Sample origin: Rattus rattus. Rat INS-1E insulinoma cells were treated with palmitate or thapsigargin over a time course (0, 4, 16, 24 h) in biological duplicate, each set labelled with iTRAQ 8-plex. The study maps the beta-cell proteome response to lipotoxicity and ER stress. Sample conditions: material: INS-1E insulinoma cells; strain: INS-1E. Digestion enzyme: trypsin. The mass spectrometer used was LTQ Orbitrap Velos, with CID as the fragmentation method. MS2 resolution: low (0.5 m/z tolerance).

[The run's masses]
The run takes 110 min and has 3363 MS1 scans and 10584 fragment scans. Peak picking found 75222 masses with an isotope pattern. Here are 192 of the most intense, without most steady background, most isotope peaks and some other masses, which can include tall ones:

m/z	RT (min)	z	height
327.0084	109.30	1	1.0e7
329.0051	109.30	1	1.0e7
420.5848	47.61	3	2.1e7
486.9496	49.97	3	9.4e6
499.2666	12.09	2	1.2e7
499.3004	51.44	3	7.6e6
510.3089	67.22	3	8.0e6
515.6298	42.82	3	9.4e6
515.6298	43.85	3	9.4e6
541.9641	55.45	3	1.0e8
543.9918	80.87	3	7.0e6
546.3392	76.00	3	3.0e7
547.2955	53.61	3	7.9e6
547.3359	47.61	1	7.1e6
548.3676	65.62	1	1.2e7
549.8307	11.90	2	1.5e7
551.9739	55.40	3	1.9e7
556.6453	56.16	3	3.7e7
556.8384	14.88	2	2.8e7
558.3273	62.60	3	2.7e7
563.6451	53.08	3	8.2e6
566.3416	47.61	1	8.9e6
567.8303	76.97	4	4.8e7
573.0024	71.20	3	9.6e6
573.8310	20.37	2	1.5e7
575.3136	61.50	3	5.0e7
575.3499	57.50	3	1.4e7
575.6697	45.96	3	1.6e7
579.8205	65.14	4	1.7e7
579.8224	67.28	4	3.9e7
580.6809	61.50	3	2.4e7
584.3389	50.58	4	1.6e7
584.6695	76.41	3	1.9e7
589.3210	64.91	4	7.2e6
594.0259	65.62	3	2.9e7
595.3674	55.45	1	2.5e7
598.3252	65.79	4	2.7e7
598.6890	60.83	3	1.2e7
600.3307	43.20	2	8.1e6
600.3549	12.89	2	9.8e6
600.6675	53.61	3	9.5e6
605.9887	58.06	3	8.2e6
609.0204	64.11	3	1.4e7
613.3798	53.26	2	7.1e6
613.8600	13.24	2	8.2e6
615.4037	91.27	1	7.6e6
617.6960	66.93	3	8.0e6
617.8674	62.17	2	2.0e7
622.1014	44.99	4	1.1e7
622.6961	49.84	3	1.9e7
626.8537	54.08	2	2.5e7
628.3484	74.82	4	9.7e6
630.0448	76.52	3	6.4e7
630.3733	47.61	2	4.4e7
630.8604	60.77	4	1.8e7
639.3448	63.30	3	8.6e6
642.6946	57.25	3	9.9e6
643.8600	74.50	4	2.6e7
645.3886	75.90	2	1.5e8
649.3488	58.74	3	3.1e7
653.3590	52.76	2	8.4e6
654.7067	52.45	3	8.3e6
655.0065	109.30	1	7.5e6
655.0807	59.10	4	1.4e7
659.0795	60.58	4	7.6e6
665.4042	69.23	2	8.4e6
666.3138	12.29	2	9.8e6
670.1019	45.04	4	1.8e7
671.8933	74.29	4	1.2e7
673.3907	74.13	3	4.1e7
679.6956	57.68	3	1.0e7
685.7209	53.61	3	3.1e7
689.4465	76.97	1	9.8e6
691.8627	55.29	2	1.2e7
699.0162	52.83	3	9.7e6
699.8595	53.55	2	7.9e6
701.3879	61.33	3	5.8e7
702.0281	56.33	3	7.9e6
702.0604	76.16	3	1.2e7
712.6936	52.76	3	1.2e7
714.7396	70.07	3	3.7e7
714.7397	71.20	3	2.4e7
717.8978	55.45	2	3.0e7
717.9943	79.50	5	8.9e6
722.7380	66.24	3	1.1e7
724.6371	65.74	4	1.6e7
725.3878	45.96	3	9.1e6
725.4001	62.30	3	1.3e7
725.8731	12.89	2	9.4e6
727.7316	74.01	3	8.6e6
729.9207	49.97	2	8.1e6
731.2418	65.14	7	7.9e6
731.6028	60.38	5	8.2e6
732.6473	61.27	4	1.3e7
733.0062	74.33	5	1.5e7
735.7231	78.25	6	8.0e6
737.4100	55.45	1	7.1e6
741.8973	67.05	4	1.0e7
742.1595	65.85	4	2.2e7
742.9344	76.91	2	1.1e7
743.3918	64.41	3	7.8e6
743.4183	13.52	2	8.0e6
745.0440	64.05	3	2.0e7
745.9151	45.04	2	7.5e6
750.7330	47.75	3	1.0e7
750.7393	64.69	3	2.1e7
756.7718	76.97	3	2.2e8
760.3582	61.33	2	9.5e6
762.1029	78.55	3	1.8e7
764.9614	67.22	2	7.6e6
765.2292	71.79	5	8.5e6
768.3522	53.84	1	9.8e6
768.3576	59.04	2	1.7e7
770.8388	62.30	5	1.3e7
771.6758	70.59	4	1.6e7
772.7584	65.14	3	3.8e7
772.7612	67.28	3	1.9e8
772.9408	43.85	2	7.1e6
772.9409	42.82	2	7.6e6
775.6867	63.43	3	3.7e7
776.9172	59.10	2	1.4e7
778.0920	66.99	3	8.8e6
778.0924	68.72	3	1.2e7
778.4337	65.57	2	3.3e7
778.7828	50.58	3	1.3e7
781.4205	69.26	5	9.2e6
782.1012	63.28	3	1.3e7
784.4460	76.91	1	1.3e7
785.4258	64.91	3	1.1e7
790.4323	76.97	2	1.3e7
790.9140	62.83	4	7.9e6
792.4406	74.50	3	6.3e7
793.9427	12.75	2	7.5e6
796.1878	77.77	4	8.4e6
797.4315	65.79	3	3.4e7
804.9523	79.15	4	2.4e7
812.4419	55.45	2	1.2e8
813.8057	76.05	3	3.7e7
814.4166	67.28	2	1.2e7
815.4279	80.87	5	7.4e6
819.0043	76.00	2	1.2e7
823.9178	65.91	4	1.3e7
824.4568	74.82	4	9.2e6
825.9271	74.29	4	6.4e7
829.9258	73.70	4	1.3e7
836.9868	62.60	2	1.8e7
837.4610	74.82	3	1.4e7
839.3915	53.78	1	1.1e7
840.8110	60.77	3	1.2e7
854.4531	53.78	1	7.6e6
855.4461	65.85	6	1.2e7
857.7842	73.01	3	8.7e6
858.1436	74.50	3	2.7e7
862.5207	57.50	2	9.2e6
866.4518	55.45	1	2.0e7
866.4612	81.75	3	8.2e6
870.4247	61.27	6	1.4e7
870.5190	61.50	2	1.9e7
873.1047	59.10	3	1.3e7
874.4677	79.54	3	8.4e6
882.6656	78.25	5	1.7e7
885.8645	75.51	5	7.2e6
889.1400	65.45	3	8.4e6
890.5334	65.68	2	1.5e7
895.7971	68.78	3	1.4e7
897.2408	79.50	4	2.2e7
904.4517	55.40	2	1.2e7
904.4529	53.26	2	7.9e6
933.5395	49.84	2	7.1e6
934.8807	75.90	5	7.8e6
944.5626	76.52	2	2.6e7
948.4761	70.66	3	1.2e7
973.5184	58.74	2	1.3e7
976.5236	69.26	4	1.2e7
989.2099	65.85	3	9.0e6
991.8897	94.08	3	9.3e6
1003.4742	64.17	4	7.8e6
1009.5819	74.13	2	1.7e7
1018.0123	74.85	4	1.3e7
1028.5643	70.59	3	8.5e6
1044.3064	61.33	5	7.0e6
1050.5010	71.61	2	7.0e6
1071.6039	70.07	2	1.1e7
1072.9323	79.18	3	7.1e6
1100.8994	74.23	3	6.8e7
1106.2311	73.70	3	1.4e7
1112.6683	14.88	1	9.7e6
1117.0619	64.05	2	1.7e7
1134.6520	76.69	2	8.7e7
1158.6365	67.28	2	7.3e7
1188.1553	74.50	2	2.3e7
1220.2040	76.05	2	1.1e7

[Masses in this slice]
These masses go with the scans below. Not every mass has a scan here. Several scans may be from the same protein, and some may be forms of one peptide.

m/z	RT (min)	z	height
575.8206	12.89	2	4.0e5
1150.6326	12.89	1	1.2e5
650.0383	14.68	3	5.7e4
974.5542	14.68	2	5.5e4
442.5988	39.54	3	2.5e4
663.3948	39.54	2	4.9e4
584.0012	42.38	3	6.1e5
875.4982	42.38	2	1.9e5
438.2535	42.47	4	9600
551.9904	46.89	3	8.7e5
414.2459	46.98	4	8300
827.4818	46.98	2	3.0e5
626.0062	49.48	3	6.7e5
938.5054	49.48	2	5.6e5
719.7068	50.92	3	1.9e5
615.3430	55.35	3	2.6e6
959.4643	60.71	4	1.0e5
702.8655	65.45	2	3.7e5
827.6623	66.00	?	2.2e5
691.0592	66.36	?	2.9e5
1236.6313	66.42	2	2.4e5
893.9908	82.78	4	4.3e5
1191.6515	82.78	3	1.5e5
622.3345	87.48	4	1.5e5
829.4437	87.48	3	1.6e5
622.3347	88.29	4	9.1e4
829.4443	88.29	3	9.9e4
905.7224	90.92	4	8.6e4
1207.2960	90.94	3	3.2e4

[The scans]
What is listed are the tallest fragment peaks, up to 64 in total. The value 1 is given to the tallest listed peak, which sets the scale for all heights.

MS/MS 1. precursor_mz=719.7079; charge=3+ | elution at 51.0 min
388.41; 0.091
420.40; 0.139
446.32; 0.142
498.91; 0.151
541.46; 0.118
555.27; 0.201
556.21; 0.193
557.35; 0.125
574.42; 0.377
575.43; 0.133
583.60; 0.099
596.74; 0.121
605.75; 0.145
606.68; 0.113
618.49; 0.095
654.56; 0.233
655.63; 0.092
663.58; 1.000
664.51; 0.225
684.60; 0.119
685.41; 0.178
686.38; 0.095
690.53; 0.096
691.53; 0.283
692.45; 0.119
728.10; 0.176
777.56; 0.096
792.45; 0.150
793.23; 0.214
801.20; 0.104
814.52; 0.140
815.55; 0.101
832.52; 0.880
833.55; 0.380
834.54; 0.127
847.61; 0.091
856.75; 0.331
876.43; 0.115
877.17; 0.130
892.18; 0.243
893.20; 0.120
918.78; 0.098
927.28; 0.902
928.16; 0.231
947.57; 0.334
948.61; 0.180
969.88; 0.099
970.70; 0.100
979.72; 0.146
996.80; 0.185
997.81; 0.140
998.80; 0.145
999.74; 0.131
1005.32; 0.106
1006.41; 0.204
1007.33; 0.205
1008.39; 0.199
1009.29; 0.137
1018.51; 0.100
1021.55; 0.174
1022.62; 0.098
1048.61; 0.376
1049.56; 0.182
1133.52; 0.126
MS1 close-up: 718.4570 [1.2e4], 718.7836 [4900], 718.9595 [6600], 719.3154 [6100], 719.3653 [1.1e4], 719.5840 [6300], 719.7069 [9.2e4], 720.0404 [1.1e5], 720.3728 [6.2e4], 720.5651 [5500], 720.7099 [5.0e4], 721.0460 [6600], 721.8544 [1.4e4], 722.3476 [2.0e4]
Ion assignments: y(4) at 446.32 | b(6)++ at 498.91 | y(5) at 574.42 | y(5) isotope at 575.43 | b(9)++ at 663.58 | b(3)-H2O at 691.53 | b(3)-H2O isotope at 692.45 | b(10)++ at 728.10 | b(11)++ at 792.45 | y(7)-H2O at 814.52 | y(7) at 832.52 | y(7) isotope at 833.55 | b(12)++ at 856.75 | b(13)++ at 892.18 | y(8) at 947.57 | y(9) at 1048.61 | y(9) isotope at 1049.56
Possible sequences:
  [iTRAQ8plex]-TFRETGITDEEQAISR (99%)
Protein: Ubiquitin carboxyl-terminal hydrolase 25 (Usp25, A0A8I5ZPF8, Rattus norvegicus)

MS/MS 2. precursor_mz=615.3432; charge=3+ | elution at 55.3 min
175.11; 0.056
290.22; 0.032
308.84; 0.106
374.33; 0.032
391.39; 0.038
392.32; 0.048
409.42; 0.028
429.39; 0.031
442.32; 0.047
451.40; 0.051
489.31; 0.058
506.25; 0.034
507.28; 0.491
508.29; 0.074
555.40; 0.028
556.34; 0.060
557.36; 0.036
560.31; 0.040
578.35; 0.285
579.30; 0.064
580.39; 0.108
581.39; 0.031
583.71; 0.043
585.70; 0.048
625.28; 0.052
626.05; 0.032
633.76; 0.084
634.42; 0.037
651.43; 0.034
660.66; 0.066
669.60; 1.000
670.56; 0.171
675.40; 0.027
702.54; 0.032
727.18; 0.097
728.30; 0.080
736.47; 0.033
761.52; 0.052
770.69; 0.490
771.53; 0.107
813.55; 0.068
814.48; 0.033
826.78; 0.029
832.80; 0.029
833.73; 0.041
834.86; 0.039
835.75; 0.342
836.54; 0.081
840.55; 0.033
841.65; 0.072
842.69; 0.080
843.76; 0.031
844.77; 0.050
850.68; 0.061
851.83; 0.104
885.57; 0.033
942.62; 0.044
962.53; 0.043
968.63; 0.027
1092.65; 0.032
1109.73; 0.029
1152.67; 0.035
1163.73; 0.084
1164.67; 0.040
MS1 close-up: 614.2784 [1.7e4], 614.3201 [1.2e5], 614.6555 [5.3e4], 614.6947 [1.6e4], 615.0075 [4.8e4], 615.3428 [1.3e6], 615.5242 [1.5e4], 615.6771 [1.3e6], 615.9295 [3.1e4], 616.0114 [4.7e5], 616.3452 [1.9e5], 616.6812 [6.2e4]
Ion assignments: y(1) at 175.11 | y(2) at 290.22 | y(5)++ at 308.84 | b(1) at 392.32 | b(2)-H2O at 489.31 | b(2) at 507.28 | b(2) isotope at 508.29 | b(3)-H2O at 560.31 | b(3) at 578.35 | b(3) isotope at 579.30 | y(11)++ at 633.76 | y(12)++ at 669.60 | b(4) at 675.40 | y(13)++ at 727.18 | b(13)++ at 835.75 | b(6) at 885.57
Possible sequences:
  [iTRAQ8plex]-SDAPPLTLEGIRDR (99%)
Protein: Acyl carrier protein (Ndufab1, A6I8V9, Rattus norvegicus)

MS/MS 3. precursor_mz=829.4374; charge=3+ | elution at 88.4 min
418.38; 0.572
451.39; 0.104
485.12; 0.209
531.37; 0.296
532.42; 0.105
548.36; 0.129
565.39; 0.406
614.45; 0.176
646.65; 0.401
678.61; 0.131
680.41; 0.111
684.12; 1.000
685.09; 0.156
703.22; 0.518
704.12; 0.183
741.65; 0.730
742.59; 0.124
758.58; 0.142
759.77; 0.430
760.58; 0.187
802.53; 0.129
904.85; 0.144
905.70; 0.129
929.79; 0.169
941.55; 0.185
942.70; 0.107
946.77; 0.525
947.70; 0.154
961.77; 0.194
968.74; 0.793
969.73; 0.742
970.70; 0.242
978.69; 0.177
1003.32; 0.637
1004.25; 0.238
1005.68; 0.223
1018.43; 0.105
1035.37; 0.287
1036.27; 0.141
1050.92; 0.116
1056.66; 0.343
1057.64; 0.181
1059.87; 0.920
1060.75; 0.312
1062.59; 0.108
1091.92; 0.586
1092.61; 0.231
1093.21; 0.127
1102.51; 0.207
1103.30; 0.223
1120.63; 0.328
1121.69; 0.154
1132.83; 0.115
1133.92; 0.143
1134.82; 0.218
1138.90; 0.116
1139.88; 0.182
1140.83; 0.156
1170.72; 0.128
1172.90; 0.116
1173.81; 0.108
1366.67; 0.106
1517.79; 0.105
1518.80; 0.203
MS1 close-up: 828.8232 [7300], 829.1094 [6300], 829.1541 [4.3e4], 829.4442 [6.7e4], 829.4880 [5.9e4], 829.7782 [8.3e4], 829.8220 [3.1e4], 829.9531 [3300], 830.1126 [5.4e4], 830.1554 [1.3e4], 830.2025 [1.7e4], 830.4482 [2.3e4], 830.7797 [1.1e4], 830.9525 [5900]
Ion assignments: b(1) at 418.38 | y(1) at 451.39 | b(2) at 531.37 | b(2) isotope at 532.42 | y(3)-NH3 at 548.36 | y(3) at 565.39 | b(3) at 678.61 | y(4) at 680.41 | y(9)++ at 684.12 | y(10)++ at 741.65 | b(13)++ at 961.77 | y(14)++ at 978.69 | b(6) at 1005.68 | b(15)++ at 1018.43 | y(15)++ at 1035.37 | y(7) at 1056.66 | y(7) isotope at 1057.64 | b(7) at 1120.63 | b(7) isotope at 1121.69 | y(9) at 1366.67
Possible sequences:
  [iTRAQ8plex]-LIM[Oxidation]LVDDFYYGRDGGK[iTRAQ8plex] (90%)
Protein: Pogo transposable element derived with ZNF domain (Pogz, A0ABK0LDR4, Rattus norvegicus)

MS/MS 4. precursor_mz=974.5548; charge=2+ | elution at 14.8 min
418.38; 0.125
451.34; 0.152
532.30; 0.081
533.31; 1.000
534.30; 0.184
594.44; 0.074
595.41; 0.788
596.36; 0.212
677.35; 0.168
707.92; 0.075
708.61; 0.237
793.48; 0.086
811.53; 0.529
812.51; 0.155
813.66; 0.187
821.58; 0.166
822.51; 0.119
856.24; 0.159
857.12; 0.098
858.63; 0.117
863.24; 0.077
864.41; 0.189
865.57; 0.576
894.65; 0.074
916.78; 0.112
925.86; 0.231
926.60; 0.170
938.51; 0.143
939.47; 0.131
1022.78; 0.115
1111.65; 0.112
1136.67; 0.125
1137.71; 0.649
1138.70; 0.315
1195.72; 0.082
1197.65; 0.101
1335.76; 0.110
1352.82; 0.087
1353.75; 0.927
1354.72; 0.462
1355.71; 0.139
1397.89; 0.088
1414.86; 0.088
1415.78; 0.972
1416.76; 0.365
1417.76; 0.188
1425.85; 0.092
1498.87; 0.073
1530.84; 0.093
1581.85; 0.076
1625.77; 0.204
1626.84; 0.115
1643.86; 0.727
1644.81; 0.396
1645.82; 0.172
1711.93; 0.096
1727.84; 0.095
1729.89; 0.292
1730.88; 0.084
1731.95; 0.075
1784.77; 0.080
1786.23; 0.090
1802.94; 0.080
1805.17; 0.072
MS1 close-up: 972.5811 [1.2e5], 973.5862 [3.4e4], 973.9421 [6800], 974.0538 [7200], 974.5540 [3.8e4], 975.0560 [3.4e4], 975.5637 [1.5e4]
Ion assignments: b(1) at 418.38 | y(1) at 451.34 | b(2) at 533.31 | b(2) isotope at 534.30 | y(3) at 595.41 | y(3) isotope at 596.36 | y(8)++ at 708.61 | y(5)-H2O at 793.48 | y(5) at 811.53 | y(5) isotope at 812.51 | y(6) at 926.60 | b(4) at 1022.78 | b(5) at 1137.71 | b(5) isotope at 1138.70 | b(7)-H2O at 1335.76 | b(7) at 1353.75 | b(7) isotope at 1354.72 | y(8)-H2O at 1397.89 | y(8) at 1415.78 | y(8) isotope at 1416.76 | y(9) at 1530.84
Possible sequences:
  [iTRAQ8plex]-LDGK[iTRAQ8plex]DTDGSK[iTRAQ8plex] (99%)
Protein: 3'-5' exoribonuclease 1 (Eri1, Q5FVR4, Rattus norvegicus)

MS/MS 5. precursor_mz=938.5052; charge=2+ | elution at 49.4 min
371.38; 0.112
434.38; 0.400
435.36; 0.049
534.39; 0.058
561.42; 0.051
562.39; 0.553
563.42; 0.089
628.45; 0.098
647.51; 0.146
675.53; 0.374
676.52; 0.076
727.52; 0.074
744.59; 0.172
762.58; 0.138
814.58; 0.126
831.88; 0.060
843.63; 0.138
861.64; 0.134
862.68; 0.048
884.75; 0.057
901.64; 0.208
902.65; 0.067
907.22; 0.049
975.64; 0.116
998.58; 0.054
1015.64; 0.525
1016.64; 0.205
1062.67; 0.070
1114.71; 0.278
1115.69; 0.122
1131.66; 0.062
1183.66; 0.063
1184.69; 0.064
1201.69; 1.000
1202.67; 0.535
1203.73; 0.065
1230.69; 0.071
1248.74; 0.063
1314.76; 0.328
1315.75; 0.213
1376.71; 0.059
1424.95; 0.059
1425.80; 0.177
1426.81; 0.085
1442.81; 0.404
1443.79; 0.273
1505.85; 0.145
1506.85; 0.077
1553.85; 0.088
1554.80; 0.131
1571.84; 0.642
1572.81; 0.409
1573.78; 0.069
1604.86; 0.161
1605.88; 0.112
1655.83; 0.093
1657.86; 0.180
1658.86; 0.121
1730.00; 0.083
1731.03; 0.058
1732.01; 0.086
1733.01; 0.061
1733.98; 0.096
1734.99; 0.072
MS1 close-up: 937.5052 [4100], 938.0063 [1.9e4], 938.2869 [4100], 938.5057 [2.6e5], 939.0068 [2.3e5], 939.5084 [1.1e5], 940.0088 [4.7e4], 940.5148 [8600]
Ion assignments: y(3) at 371.38 | b(1) at 434.38 | b(1) isotope at 435.36 | a(2) at 534.39 | b(2) at 562.39 | b(2) isotope at 563.42 | y(5) at 628.45 | a(3) at 647.51 | b(3) at 675.53 | b(3) isotope at 676.52 | y(6) at 727.52 | b(4)-H2O at 744.59 | b(4) at 762.58 | y(7) at 814.58 | b(5)-H2O at 843.63 | b(5) at 861.64 | b(5) isotope at 862.68 | y(8) at 901.64 | y(8) isotope at 902.65 | b(6) at 975.64 | y(9)-NH3 at 998.58 | y(9) at 1015.64 | y(9) isotope at 1016.64 | b(7) at 1062.67 | y(10) at 1114.71 | y(10) isotope at 1115.69 | b(8)-H2O at 1131.66 | y(11)-H2O at 1183.66 | y(11)-NH3 at 1184.69 | y(11) at 1201.69 | y(11) isotope at 1202.67 | b(9)-H2O at 1230.69 | b(9) at 1248.74 | y(12) at 1314.76 | y(12) isotope at 1315.75 | b(10) at 1376.71 | y(13)-H2O at 1424.95 | y(13)-NH3 at 1425.80 | y(13)-NH3 isotope at 1426.81 | y(13) at 1442.81 | y(13) isotope at 1443.79 | b(11) at 1505.85 | b(11) isotope at 1506.85 | b(12) at 1604.86 | b(12) isotope at 1605.88
Possible sequences:
  [iTRAQ8plex]-EQISVNSSVQEVPR (99%)
Protein: F-box only protein 30 (Fbxo30, Q5XI67, Rattus norvegicus)

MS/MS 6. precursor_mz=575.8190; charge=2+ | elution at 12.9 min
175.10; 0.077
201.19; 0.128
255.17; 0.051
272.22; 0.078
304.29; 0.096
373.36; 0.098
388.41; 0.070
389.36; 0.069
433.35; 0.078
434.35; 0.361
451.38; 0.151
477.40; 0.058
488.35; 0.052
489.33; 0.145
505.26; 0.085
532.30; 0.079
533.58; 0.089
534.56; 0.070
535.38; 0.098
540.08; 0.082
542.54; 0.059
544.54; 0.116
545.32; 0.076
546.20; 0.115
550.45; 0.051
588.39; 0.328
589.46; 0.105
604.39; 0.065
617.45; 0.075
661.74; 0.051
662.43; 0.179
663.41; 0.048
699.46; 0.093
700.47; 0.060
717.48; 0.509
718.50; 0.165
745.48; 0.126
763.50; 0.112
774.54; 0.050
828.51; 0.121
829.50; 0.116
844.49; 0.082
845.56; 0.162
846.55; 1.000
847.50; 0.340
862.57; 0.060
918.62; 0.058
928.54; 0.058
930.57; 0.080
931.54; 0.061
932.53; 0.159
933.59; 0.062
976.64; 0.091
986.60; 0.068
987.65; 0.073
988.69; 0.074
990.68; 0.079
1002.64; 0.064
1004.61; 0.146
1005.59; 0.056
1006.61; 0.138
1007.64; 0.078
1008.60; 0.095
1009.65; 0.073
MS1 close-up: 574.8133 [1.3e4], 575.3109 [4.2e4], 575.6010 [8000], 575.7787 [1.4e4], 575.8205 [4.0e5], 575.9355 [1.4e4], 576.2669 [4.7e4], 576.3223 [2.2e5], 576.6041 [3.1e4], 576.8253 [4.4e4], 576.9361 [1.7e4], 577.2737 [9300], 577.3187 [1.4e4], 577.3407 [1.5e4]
Ion assignments: y(1) at 175.10 | y(2)-NH3 at 272.22 | y(3) at 388.41 | b(1) at 434.35 | y(4) at 489.33 | a(2) at 535.38 | y(5) at 588.39 | y(5) isotope at 589.46 | b(3) at 662.43 | b(3) isotope at 663.41 | y(6)-H2O at 699.46 | y(6) at 717.48 | y(6) isotope at 718.50 | b(4)-H2O at 745.48 | b(4) at 763.50 | b(5)-H2O at 844.49 | b(5) at 862.57 | b(6) at 976.64
Possible sequences:
  [iTRAQ8plex]-EEVTVNR (95%)
Protein: a variant or close relative of Histidine--tRNA ligase, cytoplasmic (Hars1, Q4QQV4, Rattus norvegicus)

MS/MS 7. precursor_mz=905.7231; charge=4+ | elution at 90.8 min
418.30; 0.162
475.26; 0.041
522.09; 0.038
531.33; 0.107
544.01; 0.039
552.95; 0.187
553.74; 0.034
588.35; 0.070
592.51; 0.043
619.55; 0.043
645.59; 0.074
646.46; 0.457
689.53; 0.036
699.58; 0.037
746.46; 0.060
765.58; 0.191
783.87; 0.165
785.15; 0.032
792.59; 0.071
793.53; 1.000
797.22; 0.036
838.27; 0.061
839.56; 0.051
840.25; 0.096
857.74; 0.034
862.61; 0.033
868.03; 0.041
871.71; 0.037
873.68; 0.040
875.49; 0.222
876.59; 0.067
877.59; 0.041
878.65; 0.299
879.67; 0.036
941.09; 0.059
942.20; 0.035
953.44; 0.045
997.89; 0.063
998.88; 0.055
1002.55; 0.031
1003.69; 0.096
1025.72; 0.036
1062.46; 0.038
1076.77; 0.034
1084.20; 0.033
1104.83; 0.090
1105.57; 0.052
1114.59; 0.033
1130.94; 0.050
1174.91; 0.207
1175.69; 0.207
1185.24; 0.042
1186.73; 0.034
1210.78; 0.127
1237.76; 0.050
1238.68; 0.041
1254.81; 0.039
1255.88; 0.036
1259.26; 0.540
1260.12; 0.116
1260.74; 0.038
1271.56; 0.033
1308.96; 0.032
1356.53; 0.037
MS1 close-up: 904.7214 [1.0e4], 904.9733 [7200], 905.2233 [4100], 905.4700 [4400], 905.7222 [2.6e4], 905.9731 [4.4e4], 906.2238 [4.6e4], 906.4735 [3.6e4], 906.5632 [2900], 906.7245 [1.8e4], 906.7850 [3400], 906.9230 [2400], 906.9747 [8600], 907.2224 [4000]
Ion assignments: b(2) at 475.26 | b(8)++ at 552.95 | b(3) at 588.35 | b(4) at 689.53 | y(20)+++ at 783.87 | b(6) at 875.49 | b(6) isotope at 876.59 | y(16)++ at 941.09 | b(7) at 1003.69 | b(8) at 1104.83 | y(20)++ at 1174.91 | b(10)-H2O at 1254.81 | b(10)-H2O isotope at 1255.88
Possible sequences:
  [iTRAQ8plex]-GLLTGEQTPAPQELGSLFQAFVEREHQVYA (90%)
Protein: Secernin-2 (Scrn2, Q6AYR8, Rattus norvegicus)

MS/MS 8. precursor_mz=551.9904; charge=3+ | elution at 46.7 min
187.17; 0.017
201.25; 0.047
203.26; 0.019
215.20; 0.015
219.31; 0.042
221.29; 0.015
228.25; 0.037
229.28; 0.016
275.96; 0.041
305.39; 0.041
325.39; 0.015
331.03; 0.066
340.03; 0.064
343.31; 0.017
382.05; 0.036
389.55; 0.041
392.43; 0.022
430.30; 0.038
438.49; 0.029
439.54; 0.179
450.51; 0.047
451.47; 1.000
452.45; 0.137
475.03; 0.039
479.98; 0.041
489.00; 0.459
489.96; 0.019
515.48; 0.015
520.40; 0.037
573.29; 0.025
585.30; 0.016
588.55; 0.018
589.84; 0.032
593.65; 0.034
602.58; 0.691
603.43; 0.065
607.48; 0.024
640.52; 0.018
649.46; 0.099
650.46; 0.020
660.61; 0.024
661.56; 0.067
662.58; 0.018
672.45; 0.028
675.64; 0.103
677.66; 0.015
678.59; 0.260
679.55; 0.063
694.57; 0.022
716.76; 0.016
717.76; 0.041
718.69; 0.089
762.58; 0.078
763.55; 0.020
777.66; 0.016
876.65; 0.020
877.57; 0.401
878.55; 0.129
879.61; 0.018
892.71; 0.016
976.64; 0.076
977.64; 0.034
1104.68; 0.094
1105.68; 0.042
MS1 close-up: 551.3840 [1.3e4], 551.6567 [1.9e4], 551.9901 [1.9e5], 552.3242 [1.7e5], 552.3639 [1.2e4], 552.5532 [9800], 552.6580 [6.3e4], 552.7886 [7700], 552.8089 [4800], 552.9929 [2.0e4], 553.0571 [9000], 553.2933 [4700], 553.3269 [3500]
Ion assignments: y(2)++ at 275.96 | b(4)++ at 382.05 | y(4)++ at 389.55 | b(1) at 392.43 | b(5)-H2O++ at 430.30 | b(5)++ at 439.54 | y(1) at 451.47 | y(1) isotope at 452.45 | b(6)-H2O++ at 479.98 | b(6)++ at 489.00 | b(2) at 520.40 | b(8)++ at 602.58 | b(3) at 649.46 | b(3) isotope at 650.46 | y(3)-H2O at 660.61 | y(3)-NH3 at 661.56 | y(3)-NH3 isotope at 662.58 | y(3) at 678.59 | y(3) isotope at 679.55 | b(4) at 762.58 | b(4) isotope at 763.55 | y(4) at 777.66 | b(5) at 877.57 | b(5) isotope at 878.55 | b(6) at 976.64 | b(6) isotope at 977.64 | b(7) at 1104.68 | b(7) isotope at 1105.68
Possible sequences:
  [iTRAQ8plex]-SQELDVQVK[iTRAQ8plex] (99%)
Protein: Extended synaptotagmin-1 (Esyt1, Q9Z1X1, Rattus norvegicus)

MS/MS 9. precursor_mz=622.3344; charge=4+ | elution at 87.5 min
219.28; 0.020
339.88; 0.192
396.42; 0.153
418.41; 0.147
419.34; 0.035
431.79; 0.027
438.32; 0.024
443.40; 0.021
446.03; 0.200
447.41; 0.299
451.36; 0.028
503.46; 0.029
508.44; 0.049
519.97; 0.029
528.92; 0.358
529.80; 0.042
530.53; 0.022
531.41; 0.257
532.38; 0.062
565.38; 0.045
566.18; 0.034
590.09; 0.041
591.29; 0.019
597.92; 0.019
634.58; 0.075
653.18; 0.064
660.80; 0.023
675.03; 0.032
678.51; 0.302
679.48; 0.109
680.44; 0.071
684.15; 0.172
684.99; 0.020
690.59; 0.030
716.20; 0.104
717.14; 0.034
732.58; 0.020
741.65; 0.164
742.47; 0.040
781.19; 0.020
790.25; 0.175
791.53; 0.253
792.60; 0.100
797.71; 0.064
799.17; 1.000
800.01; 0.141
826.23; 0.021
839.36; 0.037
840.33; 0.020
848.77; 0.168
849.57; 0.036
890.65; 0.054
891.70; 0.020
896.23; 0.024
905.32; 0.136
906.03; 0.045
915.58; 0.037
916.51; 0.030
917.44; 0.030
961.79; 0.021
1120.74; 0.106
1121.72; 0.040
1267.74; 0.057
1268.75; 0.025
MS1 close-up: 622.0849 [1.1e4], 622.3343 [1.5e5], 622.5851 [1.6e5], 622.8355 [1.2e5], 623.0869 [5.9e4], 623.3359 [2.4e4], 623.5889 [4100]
The same neutral mass as scan 3, in a different charge state. The peaks in common include that scan's b(2), b(3), b(7), b(13)++, y(1), y(3), y(9)++ and y(10)++.
Ion assignments: b(3)++ at 339.88 | b(4)++ at 396.42 | b(1) at 418.41 | b(1) isotope at 419.34 | b(5)++ at 446.03 | y(6)++ at 447.41 | y(1) at 451.36 | a(2) at 503.46 | y(2) at 508.44 | y(7)++ at 528.92 | b(2) at 531.41 | b(2) isotope at 532.38 | y(3) at 565.38 | b(8)++ at 634.58 | b(3) at 678.51 | b(3) isotope at 679.48 | y(9)++ at 684.15 | b(9)++ at 716.20 | y(10)++ at 741.65 | b(4) at 791.53 | b(4) isotope at 792.60 | b(10)++ at 797.71 | y(11)++ at 799.17 | b(11)++ at 826.23 | y(12)++ at 848.77 | b(5) at 890.65 | b(5) isotope at 891.70 | y(13)++ at 905.32 | b(13)++ at 961.79 | b(7) at 1120.74 | b(7) isotope at 1121.72 | b(8) at 1267.74 | b(8) isotope at 1268.75
Possible sequences:
  [iTRAQ8plex]-LIM[Oxidation]LVDDFYYGRDGGK[iTRAQ8plex] (99%)
Protein: Pogo transposable element derived with ZNF domain (Pogz, A0ABK0LDR4, Rattus norvegicus)

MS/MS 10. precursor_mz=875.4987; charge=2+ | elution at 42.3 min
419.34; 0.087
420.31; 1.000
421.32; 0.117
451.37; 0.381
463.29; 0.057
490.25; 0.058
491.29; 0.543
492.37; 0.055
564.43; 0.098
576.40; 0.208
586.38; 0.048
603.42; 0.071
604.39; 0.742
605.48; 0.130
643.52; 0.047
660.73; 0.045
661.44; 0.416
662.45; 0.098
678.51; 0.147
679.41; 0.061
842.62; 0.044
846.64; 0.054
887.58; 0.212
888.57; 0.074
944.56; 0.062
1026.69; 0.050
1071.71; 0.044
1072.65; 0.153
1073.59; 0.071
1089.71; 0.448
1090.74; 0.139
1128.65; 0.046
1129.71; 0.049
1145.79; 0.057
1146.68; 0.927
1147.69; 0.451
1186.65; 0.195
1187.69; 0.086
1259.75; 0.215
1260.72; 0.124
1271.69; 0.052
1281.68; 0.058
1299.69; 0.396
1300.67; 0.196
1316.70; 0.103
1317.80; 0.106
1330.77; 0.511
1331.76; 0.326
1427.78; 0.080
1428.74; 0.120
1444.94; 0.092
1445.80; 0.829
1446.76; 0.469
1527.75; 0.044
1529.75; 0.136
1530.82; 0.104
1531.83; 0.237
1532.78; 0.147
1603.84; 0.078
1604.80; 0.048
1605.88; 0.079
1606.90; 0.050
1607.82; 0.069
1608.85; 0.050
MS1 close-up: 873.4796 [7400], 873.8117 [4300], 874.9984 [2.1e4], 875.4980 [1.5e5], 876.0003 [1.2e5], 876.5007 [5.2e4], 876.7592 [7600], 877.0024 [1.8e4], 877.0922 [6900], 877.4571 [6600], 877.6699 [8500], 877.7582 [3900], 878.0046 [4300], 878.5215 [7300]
Ion assignments: b(1) at 420.31 | b(1) isotope at 421.32 | y(1) at 451.37 | a(2) at 463.29 | b(2) at 491.29 | b(2) isotope at 492.37 | y(2) at 564.43 | a(3) at 576.40 | b(3)-H2O at 586.38 | b(3) at 604.39 | b(3) isotope at 605.48 | b(4)-H2O at 643.52 | b(4) at 661.44 | b(4) isotope at 662.45 | y(3) at 678.51 | y(3) isotope at 679.41 | y(5)-NH3 at 846.64 | b(6) at 887.58 | b(6) isotope at 888.57 | b(7) at 944.56 | y(7)-H2O at 1071.71 | b(8) at 1072.65 | b(8) isotope at 1073.59 | y(7) at 1089.71 | y(7) isotope at 1090.74 | y(8)-H2O at 1128.65 | y(8)-NH3 at 1129.71 | y(8) at 1146.68 | y(8) isotope at 1147.69 | b(9) at 1186.65 | b(9) isotope at 1187.69 | y(9) at 1259.75 | y(9) isotope at 1260.72 | a(10) at 1271.69 | b(10)-H2O at 1281.68 | b(10) at 1299.69 | b(10) isotope at 1300.67 | y(10) at 1330.77 | y(10) isotope at 1331.76
Possible sequences:
  [iTRAQ8plex]-DALGPEGQNIK[iTRAQ8plex] (99%)
Protein: Pyruvate kinase PKLR (Pklr, P12928, Rattus norvegicus)

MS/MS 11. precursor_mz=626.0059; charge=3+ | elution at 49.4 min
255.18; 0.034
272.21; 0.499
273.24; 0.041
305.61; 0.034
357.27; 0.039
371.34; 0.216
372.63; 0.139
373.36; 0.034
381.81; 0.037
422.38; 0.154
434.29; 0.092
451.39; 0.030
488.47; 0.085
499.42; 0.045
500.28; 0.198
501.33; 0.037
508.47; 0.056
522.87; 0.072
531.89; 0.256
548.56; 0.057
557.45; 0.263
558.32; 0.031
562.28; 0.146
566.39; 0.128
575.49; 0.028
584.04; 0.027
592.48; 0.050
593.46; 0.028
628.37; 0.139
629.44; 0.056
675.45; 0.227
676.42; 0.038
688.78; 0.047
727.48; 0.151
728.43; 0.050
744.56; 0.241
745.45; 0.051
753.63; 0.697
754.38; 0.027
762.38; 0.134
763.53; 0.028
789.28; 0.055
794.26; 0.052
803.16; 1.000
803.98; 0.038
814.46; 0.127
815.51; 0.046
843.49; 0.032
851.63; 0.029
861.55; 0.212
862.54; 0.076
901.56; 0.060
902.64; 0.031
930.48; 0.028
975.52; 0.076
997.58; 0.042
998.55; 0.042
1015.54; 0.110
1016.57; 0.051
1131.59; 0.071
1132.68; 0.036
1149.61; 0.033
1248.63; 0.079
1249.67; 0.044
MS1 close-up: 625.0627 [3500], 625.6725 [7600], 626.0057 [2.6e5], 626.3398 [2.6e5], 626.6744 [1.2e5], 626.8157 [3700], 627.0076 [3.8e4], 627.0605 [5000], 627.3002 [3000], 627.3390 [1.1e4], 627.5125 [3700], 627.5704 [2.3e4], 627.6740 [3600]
The same neutral mass as scan 5, in a different charge state and at about the same time. Recurring here: scan 5's b(6), b(9), y(3), y(5), y(6), y(7), y(8) and y(9).
Ion assignments: y(2)-NH3 at 255.18 | y(2) at 272.21 | y(3) at 371.34 | b(1) at 434.29 | y(8)++ at 451.39 | b(6)++ at 488.47 | y(4) at 500.28 | y(4) isotope at 501.33 | y(9)++ at 508.47 | b(7)++ at 531.89 | b(2) at 562.28 | b(8)-H2O++ at 566.39 | b(8)++ at 575.49 | y(5) at 628.37 | y(5) isotope at 629.44 | b(3) at 675.45 | b(3) isotope at 676.42 | y(6) at 727.48 | y(6) isotope at 728.43 | b(11)-H2O++ or b(4)-H2O at 744.56 | b(11)++ at 753.63 | b(4) at 762.38 | b(4) isotope at 763.53 | b(12)++ at 803.16 | y(7) at 814.46 | y(7) isotope at 815.51 | b(5)-H2O at 843.49 | b(13)++ at 851.63 | b(5) at 861.55 | b(5) isotope at 862.54 | y(8) at 901.56 | y(8) isotope at 902.64 | b(6) at 975.52 | y(9)-H2O at 997.58 | y(9)-NH3 at 998.55 | y(9) at 1015.54 | y(9) isotope at 1016.57 | b(8)-H2O at 1131.59 | b(8)-H2O isotope at 1132.68 | b(8) at 1149.61 | b(9) at 1248.63 | b(9) isotope at 1249.67
Possible sequences:
  [iTRAQ8plex]-EQISVNSSVQEVPR (99%)
Protein: F-box only protein 30 (Fbxo30, Q5XI67, Rattus norvegicus)

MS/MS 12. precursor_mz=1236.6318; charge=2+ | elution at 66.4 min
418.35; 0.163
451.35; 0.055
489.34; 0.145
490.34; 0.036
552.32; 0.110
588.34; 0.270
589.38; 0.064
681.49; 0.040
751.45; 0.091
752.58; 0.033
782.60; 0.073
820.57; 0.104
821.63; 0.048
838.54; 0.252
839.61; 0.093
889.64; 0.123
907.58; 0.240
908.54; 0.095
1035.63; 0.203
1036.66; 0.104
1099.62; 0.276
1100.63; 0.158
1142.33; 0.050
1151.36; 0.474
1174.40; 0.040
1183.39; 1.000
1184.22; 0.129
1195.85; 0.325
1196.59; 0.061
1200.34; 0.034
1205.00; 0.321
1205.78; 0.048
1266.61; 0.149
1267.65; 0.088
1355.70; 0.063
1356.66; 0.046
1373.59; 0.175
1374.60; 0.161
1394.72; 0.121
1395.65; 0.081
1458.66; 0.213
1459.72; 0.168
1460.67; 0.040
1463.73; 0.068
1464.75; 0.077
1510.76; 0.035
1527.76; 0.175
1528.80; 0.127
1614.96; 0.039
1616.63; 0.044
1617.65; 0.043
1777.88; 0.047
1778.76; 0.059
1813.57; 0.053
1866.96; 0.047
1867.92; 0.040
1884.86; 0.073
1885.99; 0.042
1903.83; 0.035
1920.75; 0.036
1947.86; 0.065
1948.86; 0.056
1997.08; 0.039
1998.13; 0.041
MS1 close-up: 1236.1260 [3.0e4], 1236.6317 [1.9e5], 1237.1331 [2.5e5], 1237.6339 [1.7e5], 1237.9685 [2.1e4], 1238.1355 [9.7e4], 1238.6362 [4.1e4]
Ion assignments: b(1) at 418.35 | y(1) at 451.35 | b(2) at 489.34 | b(2) isotope at 490.34 | y(2) at 552.32 | b(3) at 588.34 | b(3) isotope at 589.38 | b(4) at 751.45 | b(4) isotope at 752.58 | y(4) at 782.60 | b(5)-H2O at 820.57 | b(5)-H2O isotope at 821.63 | b(5) at 838.54 | b(5) isotope at 839.61 | y(7) at 1099.62 | y(7) isotope at 1100.63 | y(8)-H2O at 1196.59 | b(9)-H2O at 1355.70 | b(9) at 1373.59 | b(9) isotope at 1374.60 | y(11)-H2O at 1616.63 | y(13)-H2O at 1866.96 | y(13) at 1884.86 | y(13) isotope at 1885.99 | b(14)-NH3 at 1903.83
Possible sequences:
  [iTRAQ8plex]-IAVYSC[Carbamidomethyl]P[Oxidation]FDGM[Oxidation]ITETK[iTRAQ8plex] (70%)
  something unlisted (30%)
Protein: T-complex protein 1 subunit theta (Cct8, D4ACB8, Rattus norvegicus), if the peptide is right

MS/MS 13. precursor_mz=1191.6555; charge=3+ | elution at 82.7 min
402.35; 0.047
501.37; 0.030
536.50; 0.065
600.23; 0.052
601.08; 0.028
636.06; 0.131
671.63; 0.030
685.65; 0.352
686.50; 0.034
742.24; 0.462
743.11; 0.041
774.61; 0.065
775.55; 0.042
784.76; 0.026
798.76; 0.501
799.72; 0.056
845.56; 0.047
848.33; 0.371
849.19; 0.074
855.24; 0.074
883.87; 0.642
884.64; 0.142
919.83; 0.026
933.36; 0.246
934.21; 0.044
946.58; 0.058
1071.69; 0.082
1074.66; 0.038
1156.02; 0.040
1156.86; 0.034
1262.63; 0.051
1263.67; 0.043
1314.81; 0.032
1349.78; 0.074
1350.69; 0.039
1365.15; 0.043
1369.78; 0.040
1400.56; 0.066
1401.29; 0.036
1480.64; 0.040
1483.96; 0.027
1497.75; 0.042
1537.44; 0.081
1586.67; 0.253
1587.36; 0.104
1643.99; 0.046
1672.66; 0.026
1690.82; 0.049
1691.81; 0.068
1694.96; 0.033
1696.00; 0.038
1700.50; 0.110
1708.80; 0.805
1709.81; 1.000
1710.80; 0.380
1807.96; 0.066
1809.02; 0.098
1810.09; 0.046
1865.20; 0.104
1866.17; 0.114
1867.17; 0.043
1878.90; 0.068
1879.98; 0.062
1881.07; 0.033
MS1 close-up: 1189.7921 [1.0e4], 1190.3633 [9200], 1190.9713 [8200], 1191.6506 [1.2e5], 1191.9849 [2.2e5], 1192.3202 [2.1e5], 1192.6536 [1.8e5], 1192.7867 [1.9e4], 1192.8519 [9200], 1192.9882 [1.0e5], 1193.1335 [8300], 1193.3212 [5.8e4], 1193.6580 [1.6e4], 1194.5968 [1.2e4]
Ion assignments: y(3) at 402.35 | y(4) at 501.37 | b(7)++ at 536.50 | b(9)++ at 636.06 | b(10)++ at 685.65 | b(11)++ at 742.24 | y(6) at 774.61 | y(6) isotope at 775.55 | b(12)++ at 798.76 | y(7) at 845.56 | b(13)++ at 848.33 | y(15)++ at 855.24 | b(14)++ at 883.87 | b(15)++ at 933.36 | y(8) at 946.58 | b(7) at 1071.69 | y(9) at 1074.66 | y(11) at 1262.63 | y(11) isotope at 1263.67 | y(12) at 1349.78 | y(12) isotope at 1350.69 | b(10) at 1369.78 | b(24)++ at 1400.56 | b(25)++ at 1480.64 | b(27)++ at 1586.67 | b(13) at 1694.96 | b(13) isotope at 1696.00 | y(15) at 1708.80 | y(15) isotope at 1709.81 | y(16) at 1807.96 | b(15) at 1865.20 | b(15) isotope at 1866.17 | y(17) at 1878.90 | y(17) isotope at 1879.98
Possible sequences:
  [iTRAQ8plex]-VIRGPEDQAVLLVAVPDFSSTQTAC[Carbamidomethyl]LVNLR (90%)
Protein: DNA polymerase delta subunit 2 (Pold2, Q6AXY4, Rattus norvegicus)

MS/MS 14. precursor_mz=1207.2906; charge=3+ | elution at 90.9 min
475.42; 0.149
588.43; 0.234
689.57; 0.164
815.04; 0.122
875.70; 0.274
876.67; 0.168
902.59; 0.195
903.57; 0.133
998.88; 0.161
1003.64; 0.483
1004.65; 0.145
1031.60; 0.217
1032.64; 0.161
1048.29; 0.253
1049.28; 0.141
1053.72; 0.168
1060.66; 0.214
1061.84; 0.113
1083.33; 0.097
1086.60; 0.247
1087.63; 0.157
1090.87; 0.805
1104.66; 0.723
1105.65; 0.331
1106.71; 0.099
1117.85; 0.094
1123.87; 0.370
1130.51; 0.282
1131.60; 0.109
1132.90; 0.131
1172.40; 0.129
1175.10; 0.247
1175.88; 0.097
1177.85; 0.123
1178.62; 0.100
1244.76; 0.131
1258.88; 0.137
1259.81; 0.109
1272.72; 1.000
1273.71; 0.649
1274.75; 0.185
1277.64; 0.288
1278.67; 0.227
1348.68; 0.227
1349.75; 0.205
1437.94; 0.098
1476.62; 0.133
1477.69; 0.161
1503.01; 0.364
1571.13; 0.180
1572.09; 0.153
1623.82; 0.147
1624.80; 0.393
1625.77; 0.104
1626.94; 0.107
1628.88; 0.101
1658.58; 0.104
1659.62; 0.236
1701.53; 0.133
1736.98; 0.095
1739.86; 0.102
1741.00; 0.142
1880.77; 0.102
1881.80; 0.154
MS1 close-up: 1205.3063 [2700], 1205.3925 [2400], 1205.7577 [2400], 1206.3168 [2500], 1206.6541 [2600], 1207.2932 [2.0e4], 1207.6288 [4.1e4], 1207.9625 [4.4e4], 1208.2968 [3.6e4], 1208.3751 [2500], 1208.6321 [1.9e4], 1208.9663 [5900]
The same neutral mass as scan 7, at another charge and at about the same time. Shared peaks include that scan's b(2), b(3), b(4), b(7) and b(8).
Ion assignments: b(2) at 475.42 | b(3) at 588.43 | b(4) at 689.57 | y(7) at 902.59 | y(7) isotope at 903.57 | b(7) at 1003.64 | b(7) isotope at 1004.65 | y(8) at 1031.60 | y(8) isotope at 1032.64 | b(8)-H2O at 1086.60 | b(8) at 1104.66 | b(8) isotope at 1105.65 | y(9) at 1130.51 | y(9) isotope at 1131.60 | b(20)++ at 1172.40 | b(29)+++ at 1177.85 | a(10) at 1244.76 | y(22)++ at 1258.88 | b(10) at 1272.72 | b(10) isotope at 1273.71 | y(10) at 1277.64 | y(10) isotope at 1278.67 | y(11) at 1348.68 | y(11) isotope at 1349.75 | b(24)++ or y(25)++ at 1437.94 | y(12) at 1476.62 | b(26)++ at 1571.13 | y(13) at 1623.82 | y(14) at 1736.98 | b(14) at 1739.86
Possible sequences:
  [iTRAQ8plex]-GLLTGEQTPAPQELGSLFQAFVEREHQVYA (99%)
Protein: Secernin-2 (Scrn2, Q6AYR8, Rattus norvegicus)

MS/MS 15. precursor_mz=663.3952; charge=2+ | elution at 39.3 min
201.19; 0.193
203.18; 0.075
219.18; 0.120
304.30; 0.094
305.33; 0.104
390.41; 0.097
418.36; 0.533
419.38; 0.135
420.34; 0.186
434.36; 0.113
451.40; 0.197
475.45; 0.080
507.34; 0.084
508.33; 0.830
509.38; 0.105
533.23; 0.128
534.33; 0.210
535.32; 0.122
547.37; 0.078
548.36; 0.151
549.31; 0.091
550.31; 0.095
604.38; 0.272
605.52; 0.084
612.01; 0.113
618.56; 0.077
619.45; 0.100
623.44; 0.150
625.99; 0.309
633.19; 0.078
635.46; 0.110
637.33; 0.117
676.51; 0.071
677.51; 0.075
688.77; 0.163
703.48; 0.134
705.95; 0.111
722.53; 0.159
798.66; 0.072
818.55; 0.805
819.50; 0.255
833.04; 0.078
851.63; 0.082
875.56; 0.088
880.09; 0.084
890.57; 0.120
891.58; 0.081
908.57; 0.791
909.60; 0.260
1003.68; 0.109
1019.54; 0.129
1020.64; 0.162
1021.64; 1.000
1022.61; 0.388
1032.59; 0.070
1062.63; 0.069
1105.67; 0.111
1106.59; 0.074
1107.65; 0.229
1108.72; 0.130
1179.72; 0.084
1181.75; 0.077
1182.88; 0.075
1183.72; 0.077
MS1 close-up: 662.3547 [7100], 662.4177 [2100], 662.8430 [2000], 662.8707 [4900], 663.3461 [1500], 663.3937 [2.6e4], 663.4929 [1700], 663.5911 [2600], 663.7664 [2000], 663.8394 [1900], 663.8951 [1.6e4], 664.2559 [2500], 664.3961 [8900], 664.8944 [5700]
Ion assignments: a(1) at 390.41 | b(1) at 418.36 | b(1) isotope at 419.38 | y(1)-NH3 at 434.36 | y(1) at 451.40 | b(2) at 475.45 | y(2) at 508.33 | y(2) isotope at 509.38 | b(3) at 604.38 | b(3) isotope at 605.52 | y(3) at 623.44 | b(4) at 703.48 | y(4) at 722.53 | b(5) at 818.55 | b(5) isotope at 819.50 | y(5) at 851.63 | b(6) at 875.56 | y(6)-H2O at 890.57 | y(6) at 908.57 | y(6) isotope at 909.60
Possible sequences:
  [iTRAQ8plex]-IGEVDGK[iTRAQ8plex] (50%)
  [iTRAQ8plex]-LGEVDGK[iTRAQ8plex] (50%)
The I/L forms fit the peaks equally well.
Protein: Dedicator of cytokinesis protein 4 (Dock4, A0A8I5ZNR8, Rattus norvegicus)

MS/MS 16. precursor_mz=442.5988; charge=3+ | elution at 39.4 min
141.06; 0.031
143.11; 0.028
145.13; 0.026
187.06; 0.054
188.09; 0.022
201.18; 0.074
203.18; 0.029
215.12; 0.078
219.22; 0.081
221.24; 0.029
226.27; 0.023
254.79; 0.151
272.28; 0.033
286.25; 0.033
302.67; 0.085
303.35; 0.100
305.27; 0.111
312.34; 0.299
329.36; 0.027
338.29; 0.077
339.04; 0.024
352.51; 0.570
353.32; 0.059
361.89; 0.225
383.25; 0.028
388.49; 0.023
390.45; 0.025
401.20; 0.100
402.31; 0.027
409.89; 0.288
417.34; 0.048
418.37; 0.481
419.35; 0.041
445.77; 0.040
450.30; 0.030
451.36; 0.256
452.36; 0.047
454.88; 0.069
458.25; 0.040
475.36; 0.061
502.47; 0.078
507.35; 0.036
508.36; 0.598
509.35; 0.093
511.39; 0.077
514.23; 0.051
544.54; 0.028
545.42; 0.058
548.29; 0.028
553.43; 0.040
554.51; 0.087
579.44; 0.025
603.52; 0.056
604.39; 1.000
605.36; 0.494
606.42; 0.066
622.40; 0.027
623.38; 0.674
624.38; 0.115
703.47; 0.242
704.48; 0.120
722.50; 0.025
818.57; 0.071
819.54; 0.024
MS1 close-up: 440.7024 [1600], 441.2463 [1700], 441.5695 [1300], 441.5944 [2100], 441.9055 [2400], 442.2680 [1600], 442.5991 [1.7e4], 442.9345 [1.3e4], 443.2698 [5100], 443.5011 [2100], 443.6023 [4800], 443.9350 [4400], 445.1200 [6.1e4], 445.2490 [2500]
Ion assignments: y(2)++ at 254.79 | b(3)++ at 302.67 | y(3)++ at 312.34 | b(4)++ at 352.51 | y(4)++ at 361.89 | b(5)++ at 409.89 | b(1) at 418.37 | b(1) isotope at 419.35 | y(1) at 451.36 | y(1) isotope at 452.36 | y(6)++ at 454.88 | b(2) at 475.36 | y(2) at 508.36 | y(2) isotope at 509.35 | b(3) at 604.39 | b(3) isotope at 605.36 | y(3) at 623.38 | y(3) isotope at 624.38 | b(4) at 703.47 | b(4) isotope at 704.48 | y(4) at 722.50 | b(5) at 818.57 | b(5) isotope at 819.54
Possible sequences:
  [iTRAQ8plex]-IGEVDGK[iTRAQ8plex] (50%)
  [iTRAQ8plex]-LGEVDGK[iTRAQ8plex] (50%)
The I/L forms fit the peaks equally well.
Protein: Dedicator of cytokinesis protein 4 (Dock4, A0A8I5ZNR8, Rattus norvegicus)

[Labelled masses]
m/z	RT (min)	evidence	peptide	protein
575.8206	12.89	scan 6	[iTRAQ8plex]-EEVTVNR	a variant or close relative of Hars1
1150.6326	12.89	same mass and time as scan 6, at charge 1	[iTRAQ8plex]-EEVTVNR	a variant or close relative of Hars1
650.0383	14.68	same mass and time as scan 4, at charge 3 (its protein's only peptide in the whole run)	[iTRAQ8plex]-LDGK[iTRAQ8plex]DTDGSK[iTRAQ8plex]	Eri1 (rests on one peptide)
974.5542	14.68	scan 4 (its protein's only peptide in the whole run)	[iTRAQ8plex]-LDGK[iTRAQ8plex]DTDGSK[iTRAQ8plex]	Eri1 (rests on one peptide)
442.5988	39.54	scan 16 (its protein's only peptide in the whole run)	[iTRAQ8plex]-IGEVDGK[iTRAQ8plex] (I or L uncertain)	Dock4 (rests on one peptide)
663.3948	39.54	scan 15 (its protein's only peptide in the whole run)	[iTRAQ8plex]-IGEVDGK[iTRAQ8plex] (I or L uncertain)	Dock4 (rests on one peptide)
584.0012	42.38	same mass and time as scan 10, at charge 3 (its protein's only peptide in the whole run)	[iTRAQ8plex]-DALGPEGQNIK[iTRAQ8plex]	Pklr (rests on one peptide)
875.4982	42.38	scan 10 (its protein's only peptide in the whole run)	[iTRAQ8plex]-DALGPEGQNIK[iTRAQ8plex]	Pklr (rests on one peptide)
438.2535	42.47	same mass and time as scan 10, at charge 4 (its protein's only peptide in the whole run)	[iTRAQ8plex]-DALGPEGQNIK[iTRAQ8plex]	Pklr (rests on one peptide)
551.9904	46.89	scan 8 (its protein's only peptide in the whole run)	[iTRAQ8plex]-SQELDVQVK[iTRAQ8plex]	Esyt1 (rests on one peptide)
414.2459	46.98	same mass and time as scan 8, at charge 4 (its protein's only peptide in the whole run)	[iTRAQ8plex]-SQELDVQVK[iTRAQ8plex]	Esyt1 (rests on one peptide)
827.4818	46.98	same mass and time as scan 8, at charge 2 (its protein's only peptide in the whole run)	[iTRAQ8plex]-SQELDVQVK[iTRAQ8plex]	Esyt1 (rests on one peptide)
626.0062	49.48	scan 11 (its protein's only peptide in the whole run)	[iTRAQ8plex]-EQISVNSSVQEVPR	Fbxo30 (rests on one peptide)
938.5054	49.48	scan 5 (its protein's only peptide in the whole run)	[iTRAQ8plex]-EQISVNSSVQEVPR	Fbxo30 (rests on one peptide)
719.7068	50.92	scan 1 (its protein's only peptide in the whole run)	[iTRAQ8plex]-TFRETGITDEEQAISR	Usp25 (rests on one peptide)
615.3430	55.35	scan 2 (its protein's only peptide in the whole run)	[iTRAQ8plex]-SDAPPLTLEGIRDR	Ndufab1 (rests on one peptide)
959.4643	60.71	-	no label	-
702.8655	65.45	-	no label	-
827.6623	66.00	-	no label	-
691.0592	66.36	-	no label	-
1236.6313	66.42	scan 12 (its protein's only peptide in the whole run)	[iTRAQ8plex]-IAVYSC[Carbamidomethyl]P[Oxidation]FDGM[Oxidation]ITETK[iTRAQ8plex] (uncertain)	Cct8, if the peptide is right (rests on one peptide)
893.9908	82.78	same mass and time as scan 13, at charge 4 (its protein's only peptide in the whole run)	[iTRAQ8plex]-VIRGPEDQAVLLVAVPDFSSTQTAC[Carbamidomethyl]LVNLR	Pold2 (rests on one peptide)
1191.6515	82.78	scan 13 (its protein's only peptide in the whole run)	[iTRAQ8plex]-VIRGPEDQAVLLVAVPDFSSTQTAC[Carbamidomethyl]LVNLR	Pold2 (rests on one peptide)
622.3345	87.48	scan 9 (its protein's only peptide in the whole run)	[iTRAQ8plex]-LIM[Oxidation]LVDDFYYGRDGGK[iTRAQ8plex]	Pogz (rests on one peptide)
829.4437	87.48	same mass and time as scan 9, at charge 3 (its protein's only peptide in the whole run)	[iTRAQ8plex]-LIM[Oxidation]LVDDFYYGRDGGK[iTRAQ8plex]	Pogz (rests on one peptide)
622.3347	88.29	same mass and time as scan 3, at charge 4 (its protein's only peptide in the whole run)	[iTRAQ8plex]-LIM[Oxidation]LVDDFYYGRDGGK[iTRAQ8plex]	Pogz (rests on one peptide)
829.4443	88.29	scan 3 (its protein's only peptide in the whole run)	[iTRAQ8plex]-LIM[Oxidation]LVDDFYYGRDGGK[iTRAQ8plex]	Pogz (rests on one peptide)
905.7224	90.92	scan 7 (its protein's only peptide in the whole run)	[iTRAQ8plex]-GLLTGEQTPAPQELGSLFQAFVEREHQVYA	Scrn2 (rests on one peptide)
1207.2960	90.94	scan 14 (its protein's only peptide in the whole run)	[iTRAQ8plex]-GLLTGEQTPAPQELGSLFQAFVEREHQVYA	Scrn2 (rests on one peptide)